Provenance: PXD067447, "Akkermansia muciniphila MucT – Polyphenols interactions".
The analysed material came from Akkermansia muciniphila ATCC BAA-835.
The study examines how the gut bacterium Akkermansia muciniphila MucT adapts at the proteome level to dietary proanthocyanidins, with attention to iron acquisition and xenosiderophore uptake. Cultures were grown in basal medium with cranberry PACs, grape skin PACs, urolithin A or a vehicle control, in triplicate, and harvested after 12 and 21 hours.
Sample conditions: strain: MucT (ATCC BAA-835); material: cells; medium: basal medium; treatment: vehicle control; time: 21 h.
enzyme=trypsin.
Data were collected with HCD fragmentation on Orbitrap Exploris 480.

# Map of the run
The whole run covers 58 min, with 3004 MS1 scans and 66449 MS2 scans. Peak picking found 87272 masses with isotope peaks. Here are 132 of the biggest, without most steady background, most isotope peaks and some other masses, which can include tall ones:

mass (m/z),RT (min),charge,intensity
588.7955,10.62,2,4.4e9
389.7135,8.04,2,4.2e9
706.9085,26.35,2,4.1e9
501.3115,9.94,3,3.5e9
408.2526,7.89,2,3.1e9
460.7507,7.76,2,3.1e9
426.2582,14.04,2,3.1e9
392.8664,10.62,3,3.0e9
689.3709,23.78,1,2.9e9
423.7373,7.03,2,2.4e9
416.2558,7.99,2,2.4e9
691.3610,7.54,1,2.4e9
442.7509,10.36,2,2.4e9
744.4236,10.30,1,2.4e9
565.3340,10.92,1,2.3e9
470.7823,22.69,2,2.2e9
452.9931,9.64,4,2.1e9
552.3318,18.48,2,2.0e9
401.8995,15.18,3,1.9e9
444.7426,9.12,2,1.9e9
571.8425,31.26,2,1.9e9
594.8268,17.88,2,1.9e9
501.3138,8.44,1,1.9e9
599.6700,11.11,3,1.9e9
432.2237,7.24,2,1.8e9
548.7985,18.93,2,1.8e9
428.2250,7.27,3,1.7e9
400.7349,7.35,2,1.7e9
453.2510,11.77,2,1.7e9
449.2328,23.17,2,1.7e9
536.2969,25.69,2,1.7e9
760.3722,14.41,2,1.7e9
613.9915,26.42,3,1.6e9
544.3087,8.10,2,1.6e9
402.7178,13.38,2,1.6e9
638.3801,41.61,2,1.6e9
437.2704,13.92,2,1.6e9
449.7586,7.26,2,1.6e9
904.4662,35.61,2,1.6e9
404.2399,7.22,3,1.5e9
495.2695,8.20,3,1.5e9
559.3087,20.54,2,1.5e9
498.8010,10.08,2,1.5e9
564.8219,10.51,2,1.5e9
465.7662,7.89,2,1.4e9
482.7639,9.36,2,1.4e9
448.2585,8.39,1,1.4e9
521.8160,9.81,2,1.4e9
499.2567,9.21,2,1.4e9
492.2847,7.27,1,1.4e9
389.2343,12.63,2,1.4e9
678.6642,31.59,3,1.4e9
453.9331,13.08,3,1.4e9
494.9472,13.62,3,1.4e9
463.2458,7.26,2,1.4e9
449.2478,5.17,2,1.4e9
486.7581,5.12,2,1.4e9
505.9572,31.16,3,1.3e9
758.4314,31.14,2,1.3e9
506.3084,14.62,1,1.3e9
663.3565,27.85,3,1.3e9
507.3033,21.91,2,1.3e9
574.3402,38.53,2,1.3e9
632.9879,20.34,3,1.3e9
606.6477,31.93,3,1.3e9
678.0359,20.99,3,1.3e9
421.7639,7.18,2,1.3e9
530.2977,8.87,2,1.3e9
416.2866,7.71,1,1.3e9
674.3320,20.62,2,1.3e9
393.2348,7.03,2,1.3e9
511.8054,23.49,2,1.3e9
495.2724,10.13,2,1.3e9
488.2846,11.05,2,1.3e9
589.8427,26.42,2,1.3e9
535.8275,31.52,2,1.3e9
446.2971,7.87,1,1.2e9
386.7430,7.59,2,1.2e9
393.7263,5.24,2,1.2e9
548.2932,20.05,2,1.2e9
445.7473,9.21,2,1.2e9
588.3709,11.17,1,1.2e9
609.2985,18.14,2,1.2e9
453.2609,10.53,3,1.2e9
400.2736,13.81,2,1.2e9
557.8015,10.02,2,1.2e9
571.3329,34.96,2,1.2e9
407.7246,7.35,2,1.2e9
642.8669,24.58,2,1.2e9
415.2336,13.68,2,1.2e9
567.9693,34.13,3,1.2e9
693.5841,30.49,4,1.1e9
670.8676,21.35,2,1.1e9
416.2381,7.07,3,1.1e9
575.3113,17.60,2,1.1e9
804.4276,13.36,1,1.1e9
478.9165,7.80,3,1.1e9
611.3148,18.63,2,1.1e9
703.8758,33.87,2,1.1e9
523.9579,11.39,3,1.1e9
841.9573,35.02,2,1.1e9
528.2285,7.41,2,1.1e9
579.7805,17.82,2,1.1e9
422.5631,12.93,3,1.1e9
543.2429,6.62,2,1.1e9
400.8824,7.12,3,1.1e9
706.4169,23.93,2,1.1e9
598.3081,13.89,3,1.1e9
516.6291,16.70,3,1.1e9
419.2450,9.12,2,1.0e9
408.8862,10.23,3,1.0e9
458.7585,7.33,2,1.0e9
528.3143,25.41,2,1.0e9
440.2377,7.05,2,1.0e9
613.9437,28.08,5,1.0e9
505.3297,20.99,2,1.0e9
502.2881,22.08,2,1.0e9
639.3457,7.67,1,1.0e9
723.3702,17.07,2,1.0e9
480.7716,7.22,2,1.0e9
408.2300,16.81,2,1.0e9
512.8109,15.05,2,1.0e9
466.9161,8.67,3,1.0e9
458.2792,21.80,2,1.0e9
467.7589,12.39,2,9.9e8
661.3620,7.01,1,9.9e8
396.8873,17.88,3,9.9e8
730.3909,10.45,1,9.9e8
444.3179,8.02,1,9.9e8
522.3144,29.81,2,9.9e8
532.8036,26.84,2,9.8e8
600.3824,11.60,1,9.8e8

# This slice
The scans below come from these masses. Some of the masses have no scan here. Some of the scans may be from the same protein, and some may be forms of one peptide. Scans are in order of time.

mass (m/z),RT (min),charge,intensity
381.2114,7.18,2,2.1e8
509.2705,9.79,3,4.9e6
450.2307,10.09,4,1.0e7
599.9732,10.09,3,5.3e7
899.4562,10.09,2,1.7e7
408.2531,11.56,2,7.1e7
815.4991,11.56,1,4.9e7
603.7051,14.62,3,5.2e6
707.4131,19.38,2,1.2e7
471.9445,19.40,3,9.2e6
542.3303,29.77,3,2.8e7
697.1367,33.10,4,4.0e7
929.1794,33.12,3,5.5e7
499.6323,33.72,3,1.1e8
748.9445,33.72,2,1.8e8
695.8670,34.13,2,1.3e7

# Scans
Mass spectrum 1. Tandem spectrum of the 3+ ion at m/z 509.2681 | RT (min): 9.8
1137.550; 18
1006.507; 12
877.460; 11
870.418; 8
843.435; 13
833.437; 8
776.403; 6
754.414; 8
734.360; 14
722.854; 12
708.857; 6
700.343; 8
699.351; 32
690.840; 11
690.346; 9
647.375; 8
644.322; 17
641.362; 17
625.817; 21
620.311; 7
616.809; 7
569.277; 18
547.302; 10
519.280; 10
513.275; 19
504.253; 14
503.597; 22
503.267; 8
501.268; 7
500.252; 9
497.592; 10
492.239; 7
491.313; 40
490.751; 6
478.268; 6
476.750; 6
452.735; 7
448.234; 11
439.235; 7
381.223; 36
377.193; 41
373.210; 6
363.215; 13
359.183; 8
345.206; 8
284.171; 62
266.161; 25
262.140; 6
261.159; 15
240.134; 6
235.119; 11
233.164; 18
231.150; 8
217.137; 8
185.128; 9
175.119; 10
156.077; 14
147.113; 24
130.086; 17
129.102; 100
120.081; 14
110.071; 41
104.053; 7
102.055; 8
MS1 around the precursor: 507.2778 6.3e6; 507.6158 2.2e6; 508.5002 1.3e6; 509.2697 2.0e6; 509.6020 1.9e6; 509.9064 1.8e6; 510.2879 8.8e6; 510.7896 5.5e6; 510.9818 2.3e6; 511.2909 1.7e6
Ions assigned: 147.113 y1 +K, 262.140 y2 +D, 519.280 y4 +EK, 647.375 y5 +K, 877.460 y7 +TE, 439.235 y7^2, 1006.507 y8 +E, 1137.550 y9 +M, 569.277 y9^2, 625.817 y10^2 +L, 699.351 y11^2 +F, 690.346 b11^2, 129.102 y1-H2O, 130.086 y1-NH3, 373.210 y3-NH3, 501.268 y4-H2O, 616.809 y10-H2O^2, 690.840 y11-NH3^2, 503.267 p-H2O^3, 503.597 p-NH3^3, 102.055 E immonium, 104.053 M immonium, 120.081 F immonium
Candidates:
#1 KFLMETEKEKDK, firm, 99%
Protein: Uncharacterized protein (Amuc_1910, B2UNK8)

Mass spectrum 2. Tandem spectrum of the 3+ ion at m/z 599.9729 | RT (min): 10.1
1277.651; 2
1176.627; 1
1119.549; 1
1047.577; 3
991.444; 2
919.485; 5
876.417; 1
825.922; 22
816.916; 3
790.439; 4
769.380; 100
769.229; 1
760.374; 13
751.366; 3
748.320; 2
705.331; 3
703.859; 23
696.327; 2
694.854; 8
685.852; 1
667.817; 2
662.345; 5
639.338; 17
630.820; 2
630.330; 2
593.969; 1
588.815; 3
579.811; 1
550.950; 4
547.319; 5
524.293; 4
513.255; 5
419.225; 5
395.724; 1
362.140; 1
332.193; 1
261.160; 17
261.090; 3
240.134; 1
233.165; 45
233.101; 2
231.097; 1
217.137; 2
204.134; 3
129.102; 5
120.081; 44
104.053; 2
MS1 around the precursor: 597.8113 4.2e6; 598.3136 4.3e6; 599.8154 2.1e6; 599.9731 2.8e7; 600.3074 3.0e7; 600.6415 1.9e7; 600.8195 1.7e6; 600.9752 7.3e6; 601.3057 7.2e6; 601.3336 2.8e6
Ions assigned: 204.134 y2 +GK, 332.193 y3 +Q, 419.225 y4 +S, 547.319 y5 +K, 662.345 y6 +D, 790.439 y7 +K, 395.724 y7^2, 919.485 y8 +E, 1047.577 y9 +K, 524.293 y9^2, 1176.627 y10 +E, 588.815 y10^2, 639.338 y11^2 +T, 703.859 y12^2 +E, 769.380 y13^2 +M, 513.255 y13^3, 825.922 y14^2 +L, 550.950 y14^3, 261.160 b2 +FL, 129.102 y1-H2O, 579.811 y10-H2O^2, 630.330 y11-H2O^2, 630.820 y11-NH3^2, 694.854 y12-H2O^2, 760.374 y13-H2O^2, 816.916 y14-H2O^2, 991.444 b8-NH3, 1119.549 b9-NH3, 233.165 a2, 593.969 p-H2O^3, 231.097 internal ET, 261.090 internal ME, 362.140 internal MET, 104.053 M immonium, 120.081 F immonium
Candidates:
#1 FLMETEKEKDKSQGK, firm, 99%
Protein: Uncharacterized protein (Amuc_1910, B2UNK8)

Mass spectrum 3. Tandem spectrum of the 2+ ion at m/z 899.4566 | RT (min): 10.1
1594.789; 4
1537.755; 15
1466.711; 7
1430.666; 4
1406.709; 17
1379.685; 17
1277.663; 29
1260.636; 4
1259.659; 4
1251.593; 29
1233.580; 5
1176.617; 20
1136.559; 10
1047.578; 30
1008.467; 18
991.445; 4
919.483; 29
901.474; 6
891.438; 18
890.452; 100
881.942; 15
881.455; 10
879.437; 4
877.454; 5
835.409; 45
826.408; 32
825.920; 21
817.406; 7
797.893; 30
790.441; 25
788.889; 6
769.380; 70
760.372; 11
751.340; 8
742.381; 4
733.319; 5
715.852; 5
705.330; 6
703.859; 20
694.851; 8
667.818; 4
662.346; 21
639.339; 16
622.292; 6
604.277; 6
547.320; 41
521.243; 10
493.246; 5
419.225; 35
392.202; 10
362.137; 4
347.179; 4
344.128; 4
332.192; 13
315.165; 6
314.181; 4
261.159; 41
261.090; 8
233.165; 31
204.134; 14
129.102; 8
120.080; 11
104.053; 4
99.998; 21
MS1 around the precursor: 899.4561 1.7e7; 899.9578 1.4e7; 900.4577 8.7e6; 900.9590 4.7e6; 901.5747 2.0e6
The same neutral mass as scan 2, in a different charge state and at about the same time. The peaks in common include scan 2's y7, y8, y9, y10, y11^2, y12^2, y13^2 and y14^2.
Ions assigned: 204.134 y2 +GK, 332.192 y3 +Q, 419.225 y4 +S, 547.320 y5 +K, 662.346 y6 +D, 790.441 y7 +K, 919.483 y8 +E, 1047.578 y9 +K, 1176.617 y10 +E, 1277.663 y11 +T, 639.339 y11^2, 1406.709 y12 +E, 703.859 y12^2, 1537.755 y13 +M, 769.380 y13^2, 825.920 y14^2 +L, 261.159 b2 +FL, 392.202 b3 +M, 521.243 b4 +E, 622.292 b5 +T, 751.340 b6 +E, 879.437 b7 +K, 1008.467 b8 +E, 1136.559 b9 +K, 1251.593 b10 +D, 1379.685 b11 +K, 1466.711 b12 +S, 1594.789 b13 +Q, 797.893 b13^2, 826.408 b14^2 +G, 129.102 y1-H2O, 314.181 y3-H2O, 315.165 y3-NH3, 901.474 y8-H2O, 1259.659 y11-H2O, 1260.636 y11-NH3, 694.851 y12-H2O^2, 760.372 y13-H2O^2, 604.277 b5-H2O, 733.319 b6-H2O, 991.445 b8-NH3, 1233.580 b10-H2O, 788.889 b13-H2O^2, 817.406 b14-H2O^2, 233.165 a2, 493.246 a4, 890.452 p-H2O^2, 261.090 internal ME, 344.128 internal MET-H2O, 362.137 internal MET, 104.053 M immonium, 120.080 F immonium
Candidates:
#1 FLMETEKEKDKSQGK, firm, 99%
Protein: Uncharacterized protein (Amuc_1910, B2UNK8)

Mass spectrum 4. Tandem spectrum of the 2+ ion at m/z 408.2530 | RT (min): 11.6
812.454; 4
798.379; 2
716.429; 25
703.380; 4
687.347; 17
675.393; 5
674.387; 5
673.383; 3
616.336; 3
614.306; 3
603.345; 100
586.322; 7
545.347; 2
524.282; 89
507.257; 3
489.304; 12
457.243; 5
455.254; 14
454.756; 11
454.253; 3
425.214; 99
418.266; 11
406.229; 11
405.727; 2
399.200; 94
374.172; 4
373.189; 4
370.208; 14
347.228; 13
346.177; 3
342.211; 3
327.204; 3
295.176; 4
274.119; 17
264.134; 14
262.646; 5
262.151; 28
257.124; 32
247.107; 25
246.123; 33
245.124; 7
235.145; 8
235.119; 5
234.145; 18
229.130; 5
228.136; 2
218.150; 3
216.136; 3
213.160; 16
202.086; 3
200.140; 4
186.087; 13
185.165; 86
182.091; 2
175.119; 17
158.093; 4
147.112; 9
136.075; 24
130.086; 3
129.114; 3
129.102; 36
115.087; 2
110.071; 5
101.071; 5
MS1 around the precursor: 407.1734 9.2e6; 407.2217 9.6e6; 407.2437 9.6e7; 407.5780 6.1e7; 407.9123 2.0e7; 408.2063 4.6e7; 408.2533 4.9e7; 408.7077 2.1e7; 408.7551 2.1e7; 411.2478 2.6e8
Ions assigned: 147.112 y1 +K, 234.145 y2 +S, 347.228 y3 +I, 418.266 y4 +A, 489.304 y5 +A, 603.345 y6 +N, 716.429 y7 +I, 213.160 b2 +VI, 327.204 b3 +N, 129.102 y1-H2O, 130.086 y1-NH3, 216.136 y2-H2O, 586.322 y6-NH3, 185.165 a2, 257.124 internal NAA, 370.208 internal INAA
Candidates:
#1 VINAAISK, firm, 99%
Protein: Uncharacterized protein (Amuc_1910, B2UNK8)

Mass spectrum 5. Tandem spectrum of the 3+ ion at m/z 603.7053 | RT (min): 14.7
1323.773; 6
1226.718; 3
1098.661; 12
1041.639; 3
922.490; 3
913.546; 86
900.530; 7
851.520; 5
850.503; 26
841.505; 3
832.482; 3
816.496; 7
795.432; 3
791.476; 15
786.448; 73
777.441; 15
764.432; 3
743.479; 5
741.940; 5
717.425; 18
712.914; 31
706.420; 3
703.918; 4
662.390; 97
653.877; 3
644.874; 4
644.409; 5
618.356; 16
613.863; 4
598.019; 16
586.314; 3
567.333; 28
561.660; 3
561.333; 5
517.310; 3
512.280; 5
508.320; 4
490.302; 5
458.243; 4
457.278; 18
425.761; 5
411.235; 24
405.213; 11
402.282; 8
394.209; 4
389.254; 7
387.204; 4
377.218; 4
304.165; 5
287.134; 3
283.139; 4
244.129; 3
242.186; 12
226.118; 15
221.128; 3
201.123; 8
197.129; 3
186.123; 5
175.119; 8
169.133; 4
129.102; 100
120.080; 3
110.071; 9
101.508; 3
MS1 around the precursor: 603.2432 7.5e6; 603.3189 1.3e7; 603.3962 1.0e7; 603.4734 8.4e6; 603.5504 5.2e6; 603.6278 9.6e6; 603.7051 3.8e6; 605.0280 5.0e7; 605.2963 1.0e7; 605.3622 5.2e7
Ions assigned: no assignments
Candidates: unknown

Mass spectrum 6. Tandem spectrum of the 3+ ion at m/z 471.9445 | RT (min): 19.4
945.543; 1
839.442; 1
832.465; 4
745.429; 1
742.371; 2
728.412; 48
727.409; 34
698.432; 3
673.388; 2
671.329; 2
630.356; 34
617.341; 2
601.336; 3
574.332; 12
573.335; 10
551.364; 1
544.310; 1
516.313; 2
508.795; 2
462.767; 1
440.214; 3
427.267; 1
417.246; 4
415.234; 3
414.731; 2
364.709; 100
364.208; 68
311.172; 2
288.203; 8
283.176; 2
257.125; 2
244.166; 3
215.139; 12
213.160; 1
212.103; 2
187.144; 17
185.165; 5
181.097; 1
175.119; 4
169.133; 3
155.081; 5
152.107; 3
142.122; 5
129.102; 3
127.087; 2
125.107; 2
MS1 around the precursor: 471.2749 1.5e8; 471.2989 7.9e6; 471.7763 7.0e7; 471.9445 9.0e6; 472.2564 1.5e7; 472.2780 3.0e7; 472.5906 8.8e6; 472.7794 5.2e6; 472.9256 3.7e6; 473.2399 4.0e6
Compared with scan 4, this peptide measures about 598.32 Da heavier. The peaks in common include that scan's b2. Shifted by that mass: scan 4's y1 to 745.429 (y7 here), y2 to 832.465 (y8 here), y3 to 945.543 (y9 here).
Ions assigned: 175.119 y1 +R, 617.341 y6, 745.429 y7 +K, 832.465 y8 +S, 945.543 y9 +I, 508.795 y10^2 +A, 544.310 y11^2 +A, 601.336 y12^2 +N, 213.160 b2 +VI, 728.412 y7-NH3, 364.709 y7-NH3^2, 185.165 a2, 257.125 internal NAA
Candidates:
#1 VINAAISKLNSAGR, firm, 99%
Protein: Uncharacterized protein (Amuc_1910, B2UNK8)
Looks chimeric with: LTPGGVELR, charge 2, m/z 471.27; its peaks: 215.139 b2, 288.203 y2, 417.246 y3, 516.313 y4, 573.335 y5, 630.356 y6, 727.409 y7

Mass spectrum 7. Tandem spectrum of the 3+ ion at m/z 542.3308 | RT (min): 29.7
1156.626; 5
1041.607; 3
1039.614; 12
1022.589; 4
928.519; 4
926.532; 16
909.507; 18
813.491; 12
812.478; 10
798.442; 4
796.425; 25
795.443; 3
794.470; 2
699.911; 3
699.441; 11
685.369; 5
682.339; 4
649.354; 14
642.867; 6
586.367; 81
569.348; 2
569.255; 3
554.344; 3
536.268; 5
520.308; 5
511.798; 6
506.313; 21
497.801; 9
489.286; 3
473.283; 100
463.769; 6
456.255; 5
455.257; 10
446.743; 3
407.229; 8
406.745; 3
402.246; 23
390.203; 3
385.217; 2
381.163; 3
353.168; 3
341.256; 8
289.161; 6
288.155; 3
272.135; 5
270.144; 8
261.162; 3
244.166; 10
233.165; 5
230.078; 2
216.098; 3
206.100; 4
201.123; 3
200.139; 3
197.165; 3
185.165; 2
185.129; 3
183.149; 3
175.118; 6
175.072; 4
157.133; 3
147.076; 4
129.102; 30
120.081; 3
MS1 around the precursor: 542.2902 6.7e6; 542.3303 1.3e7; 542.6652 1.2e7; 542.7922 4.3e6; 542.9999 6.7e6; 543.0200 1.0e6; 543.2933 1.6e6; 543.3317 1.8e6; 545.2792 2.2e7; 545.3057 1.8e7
Ions assigned: 175.118 y1 +R, 289.161 y2 +N, 402.246 y3 +L, 473.283 y4 +A, 586.367 y5 +L, 699.441 y6 +L, 813.491 y7 +N, 928.519 y8 +D, 1041.607 y9 +L, 1156.626 y10 +D, 642.867 y11^2 +K, 341.256 b3 +KVI, 812.478 b7, 406.745 b7^2, 926.532 b8 +N, 463.769 b8^2, 1039.614 b9 +L, 520.308 b9^2, 272.135 y2-NH3, 385.217 y3-NH3, 456.255 y4-NH3, 569.348 y5-NH3, 794.470 b7-H2O, 909.507 b8-NH3, 455.257 b8-NH3^2, 1022.589 b9-NH3, 511.798 b9-NH3^2, 157.133 internal LA-CO, 185.129 internal LA, 230.078 internal DN
Candidates:
#1 KVIKDLDNLLALNR, firm, 99%
Protein: Uncharacterized protein (Amuc_1910, B2UNK8)
Looks chimeric with: SSLFIEYPK, charge 2, m/z 542.29; its peaks: 175.072 b2, 244.166 y2, 288.155 b3, 407.229 y3, 536.268 y4, 649.354 y5, 796.425 y6

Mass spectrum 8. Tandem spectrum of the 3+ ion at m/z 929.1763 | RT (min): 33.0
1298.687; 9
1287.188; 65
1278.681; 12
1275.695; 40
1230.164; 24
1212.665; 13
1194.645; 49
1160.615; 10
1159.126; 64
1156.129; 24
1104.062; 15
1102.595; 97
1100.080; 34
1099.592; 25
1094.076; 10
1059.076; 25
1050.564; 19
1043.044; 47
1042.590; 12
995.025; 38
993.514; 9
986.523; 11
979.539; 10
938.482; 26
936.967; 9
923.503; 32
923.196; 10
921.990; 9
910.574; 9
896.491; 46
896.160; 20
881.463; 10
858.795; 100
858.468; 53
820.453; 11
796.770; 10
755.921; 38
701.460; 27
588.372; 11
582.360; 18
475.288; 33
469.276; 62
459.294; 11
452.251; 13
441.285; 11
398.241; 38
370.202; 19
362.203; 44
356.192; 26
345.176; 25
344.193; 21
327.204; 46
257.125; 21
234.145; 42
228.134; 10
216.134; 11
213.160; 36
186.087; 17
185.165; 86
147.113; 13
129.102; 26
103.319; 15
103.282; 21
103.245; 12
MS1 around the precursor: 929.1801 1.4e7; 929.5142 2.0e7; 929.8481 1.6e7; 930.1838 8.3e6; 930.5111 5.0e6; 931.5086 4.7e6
Compared with scan 6, the neutral mass is about 1371.70 Da heavier. The peaks in common include that scan's b2. Shifted by that mass, divided by the ion's charge: scan 6's y10^2 to 1194.645 (y23^2 here), y11^2 to 1230.164 (y24^2 here), y12^2 to 1287.188 (y25^2 here).
Ions assigned: 147.113 y1 +K, 234.145 y2 +S, 362.203 y3 +Q, 475.288 y4 +I, 588.372 y5 +L, 701.460 y6 +L, 979.539 y8 +YD, 1275.695 y12, 881.463 y17^2, 938.482 y18^2 +N, 995.025 y19^2 +L, 1059.076 y20^2 +K, 1102.595 y21^2 +S, 1159.126 y22^2 +I, 1194.645 y23^2 +A, 1230.164 y24^2 +A, 1287.188 y25^2 +N, 896.160 y26^3 +I, 213.160 b2 +VI, 327.204 b3 +N, 398.241 b4 +A, 469.276 b5 +A, 582.360 b6 +I, 910.574 b9 +SKL, 755.921 b15^2, 1043.044 b21^2, 1099.592 b22^2 +L, 1156.129 b23^2 +L, 1212.665 b24^2 +I, 129.102 y1-H2O, 216.134 y2-H2O, 344.193 y3-H2O, 345.176 y3-NH3, 1094.076 y21-NH3^2, 1278.681 y25-NH3^2, 452.251 b5-NH3, 185.165 a2, 441.285 a5, 923.503 p-NH3^3, 186.087 internal NA, 228.134 internal IN, 257.125 internal NAA, 896.491 y26^3 iso1
Candidates:
#1 VINAAISKLNSAGRDPGAAYDLLIQSK, firm, 99%
Protein: Uncharacterized protein (Amuc_1910, B2UNK8)

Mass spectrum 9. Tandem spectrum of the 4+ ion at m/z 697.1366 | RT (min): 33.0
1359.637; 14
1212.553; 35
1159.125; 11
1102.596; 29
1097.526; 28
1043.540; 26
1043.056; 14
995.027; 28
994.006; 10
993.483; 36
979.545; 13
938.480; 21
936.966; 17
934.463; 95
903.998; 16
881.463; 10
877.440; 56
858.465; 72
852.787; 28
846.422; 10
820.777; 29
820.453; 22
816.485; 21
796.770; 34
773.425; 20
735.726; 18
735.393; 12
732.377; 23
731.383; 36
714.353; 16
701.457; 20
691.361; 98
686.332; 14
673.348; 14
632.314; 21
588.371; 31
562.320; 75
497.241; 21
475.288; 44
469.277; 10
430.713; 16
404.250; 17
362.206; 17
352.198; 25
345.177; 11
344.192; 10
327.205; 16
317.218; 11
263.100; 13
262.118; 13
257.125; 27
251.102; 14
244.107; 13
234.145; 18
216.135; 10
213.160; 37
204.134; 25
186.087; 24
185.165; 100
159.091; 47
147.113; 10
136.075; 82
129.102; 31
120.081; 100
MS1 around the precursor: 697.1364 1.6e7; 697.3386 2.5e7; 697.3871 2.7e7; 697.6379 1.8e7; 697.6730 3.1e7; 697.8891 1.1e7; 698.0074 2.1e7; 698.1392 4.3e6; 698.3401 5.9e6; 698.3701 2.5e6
The same neutral mass as scan 8, at another charge and at about the same time. The peaks in common include scan 8's y5, y6, y8, y17^2, y18^2, y19^2, y21^2 and y22^2.
Ions assigned: 147.113 y1 +K, 234.145 y2 +S, 362.206 y3 +Q, 475.288 y4 +I, 588.371 y5 +L, 701.457 y6 +L, 816.485 y7 +D, 979.545 y8 +Y, 881.463 y17^2, 938.480 y18^2 +N, 995.027 y19^2 +L, 1102.596 y21^2 +SK, 735.393 y21^3, 1159.125 y22^2 +I, 796.770 y23^3 +A, 820.453 y24^3 +A, 858.465 y25^3 +N, 213.160 b2 +VI, 327.205 b3 +N, 469.277 b5 +AA, 903.998 b19^2, 1043.056 b21^2 +YD, 129.102 y1-H2O, 216.135 y2-H2O, 344.192 y3-H2O, 345.177 y3-NH3, 185.165 a2, 257.125 internal NAA, 136.075 Y immonium, 735.726 y21^3 iso1
Candidates:
#1 VINAAISKLNSAGRDPGAAYDLLIQSK, firm, 99%
Protein: Uncharacterized protein (Amuc_1910, B2UNK8)
Looks chimeric with: FNKQNVFDYGWESASLGK, charge 3, m/z 697.34; its peaks: 204.134 y2, 262.118 b2, 317.218 y3, 404.250 y4, 562.320 y6, 632.314 b5, 691.361 y7, 731.383 b6, 877.440 y8, 934.463 y9, 993.483 b8, 1097.526 y10, 1212.553 y11

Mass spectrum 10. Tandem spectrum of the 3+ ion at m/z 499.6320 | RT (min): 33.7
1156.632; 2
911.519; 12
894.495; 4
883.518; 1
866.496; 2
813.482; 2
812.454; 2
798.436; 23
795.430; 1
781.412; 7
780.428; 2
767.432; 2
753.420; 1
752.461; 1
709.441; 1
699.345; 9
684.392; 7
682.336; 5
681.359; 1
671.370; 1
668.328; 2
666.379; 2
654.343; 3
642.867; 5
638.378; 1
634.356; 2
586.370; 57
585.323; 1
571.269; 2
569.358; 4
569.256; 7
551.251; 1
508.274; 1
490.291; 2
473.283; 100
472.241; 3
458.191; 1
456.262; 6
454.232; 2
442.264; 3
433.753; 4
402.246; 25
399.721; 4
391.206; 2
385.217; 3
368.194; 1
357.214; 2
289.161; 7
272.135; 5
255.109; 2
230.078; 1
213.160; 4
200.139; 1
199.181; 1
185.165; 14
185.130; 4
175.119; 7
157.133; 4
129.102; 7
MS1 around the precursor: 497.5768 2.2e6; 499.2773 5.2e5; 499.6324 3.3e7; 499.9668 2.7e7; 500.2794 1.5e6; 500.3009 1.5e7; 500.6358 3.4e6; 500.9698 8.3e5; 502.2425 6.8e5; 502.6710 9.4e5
Against scan 7, this peptide measures about 128.10 Da lighter. Recurring here: that scan's y1, y2, y3, y4, y5, y10 and y11^2. Shifted by that mass, divided by the ion's charge: that scan's b3 to 213.160 (b2 here), b7 to 684.392 (b6 here), b8 to 798.436 (b7 here), b8^2 to 399.721 (b7^2 here), b9 to 911.519 (b8 here).
Ions assigned: 175.119 y1 +R, 289.161 y2 +N, 402.246 y3 +L, 473.283 y4 +A, 586.370 y5 +L, 1156.632 y10, 642.867 y11^2 +K, 213.160 b2 +VI, 684.392 b6, 798.436 b7 +N, 399.721 b7^2, 911.519 b8 +L, 456.262 b8^2, 272.135 y2-NH3, 385.217 y3-NH3, 634.356 y11-NH3^2, 666.379 b6-H2O, 780.428 b7-H2O, 781.412 b7-NH3, 391.206 b7-NH3^2, 894.495 b8-NH3, 185.165 a2, 883.518 a8, 157.133 internal LA-CO, 185.130 internal LA, 230.078 internal DN, 357.214 internal IKD, 458.191 internal DLDN, 472.241 internal KDLD
Candidates:
#1 VIKDLDNLLALNR, firm, 99%
Protein: Uncharacterized protein (Amuc_1910, B2UNK8)

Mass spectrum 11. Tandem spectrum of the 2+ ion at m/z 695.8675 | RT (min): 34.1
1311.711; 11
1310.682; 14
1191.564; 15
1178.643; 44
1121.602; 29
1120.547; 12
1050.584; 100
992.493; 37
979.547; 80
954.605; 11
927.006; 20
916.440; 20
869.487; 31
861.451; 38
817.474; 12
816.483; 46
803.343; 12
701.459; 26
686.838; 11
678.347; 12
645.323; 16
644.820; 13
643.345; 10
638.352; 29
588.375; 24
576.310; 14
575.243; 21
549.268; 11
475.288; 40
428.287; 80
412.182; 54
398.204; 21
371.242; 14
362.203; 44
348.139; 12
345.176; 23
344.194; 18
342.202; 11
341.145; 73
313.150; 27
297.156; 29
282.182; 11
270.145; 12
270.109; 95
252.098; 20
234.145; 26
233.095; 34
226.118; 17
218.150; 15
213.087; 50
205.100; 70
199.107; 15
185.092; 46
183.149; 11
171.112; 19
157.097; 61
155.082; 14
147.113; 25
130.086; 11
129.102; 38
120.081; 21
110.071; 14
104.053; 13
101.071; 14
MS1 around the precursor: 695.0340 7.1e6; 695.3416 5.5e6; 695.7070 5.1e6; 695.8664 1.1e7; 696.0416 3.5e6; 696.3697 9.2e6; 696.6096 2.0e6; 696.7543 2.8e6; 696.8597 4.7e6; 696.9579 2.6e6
Relative to scan 8, this peptide measures about 1394.79 Da lighter. The peaks in common include that scan's y1, y2, y3, y4, y5, y6 and y8.
Ions assigned: 147.113 y1 +K, 234.145 y2 +S, 362.203 y3 +Q, 475.288 y4 +I, 588.375 y5 +L, 701.459 y6 +L, 816.483 y7 +D, 979.547 y8 +Y, 1050.584 y9 +A, 1178.643 y11 +GA, 638.352 y12^2 +P, 213.087 b2 +DP, 270.109 b3 +G, 341.145 b4 +A, 412.182 b5 +A, 575.243 b6 +Y, 916.440 b9 +DLL, 129.102 y1-H2O, 130.086 y1-NH3, 344.194 y3-H2O, 345.176 y3-NH3, 252.098 b3-H2O, 185.092 a2, 313.150 a4, 155.082 internal PG, 226.118 internal PGA, 297.156 internal PGAA, 342.202 internal DLL, 101.071 Q immonium
Candidates:
#1 DPGAAYDLLIQSK, firm, 99%
Protein: Uncharacterized protein (Amuc_1910, B2UNK8)
Looks chimeric with: TPAQMGAALAEAMK, charge 2, m/z 695.34; its peaks: 199.107 b2, 270.145 b3, 398.204 b4, 549.268 y5, 861.451 y9, 992.493 y10, 1120.547 y11

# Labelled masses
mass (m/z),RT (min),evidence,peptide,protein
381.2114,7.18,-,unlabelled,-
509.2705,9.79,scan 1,KFLMETEKEKDK,Uncharacterized protein (B2UNK8)
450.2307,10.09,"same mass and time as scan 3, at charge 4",FLMETEKEKDKSQGK,Uncharacterized protein (B2UNK8)
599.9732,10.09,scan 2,FLMETEKEKDKSQGK,Uncharacterized protein (B2UNK8)
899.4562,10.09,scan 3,FLMETEKEKDKSQGK,Uncharacterized protein (B2UNK8)
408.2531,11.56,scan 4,VINAAISK,Uncharacterized protein (B2UNK8)
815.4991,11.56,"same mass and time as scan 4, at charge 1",VINAAISK,Uncharacterized protein (B2UNK8)
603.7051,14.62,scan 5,unlabelled,-
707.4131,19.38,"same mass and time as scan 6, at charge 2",VINAAISKLNSAGR,Uncharacterized protein (B2UNK8)
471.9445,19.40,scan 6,VINAAISKLNSAGR,Uncharacterized protein (B2UNK8)
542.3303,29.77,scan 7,KVIKDLDNLLALNR,Uncharacterized protein (B2UNK8)
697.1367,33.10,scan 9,VINAAISKLNSAGRDPGAAYDLLIQSK,Uncharacterized protein (B2UNK8)
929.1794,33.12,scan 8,VINAAISKLNSAGRDPGAAYDLLIQSK,Uncharacterized protein (B2UNK8)
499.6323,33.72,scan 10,VIKDLDNLLALNR,Uncharacterized protein (B2UNK8)
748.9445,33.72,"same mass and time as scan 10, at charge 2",VIKDLDNLLALNR,Uncharacterized protein (B2UNK8)
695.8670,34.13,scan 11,DPGAAYDLLIQSK,Uncharacterized protein (B2UNK8)

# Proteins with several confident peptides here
- Scans 1, 2, 3, 4, 6, 7, 8, 9, 10 and 11: 8 peptides of Uncharacterized protein (Amuc_1910, B2UNK8). These scans cover residues 31-44 and 50-92 of its 426 residues.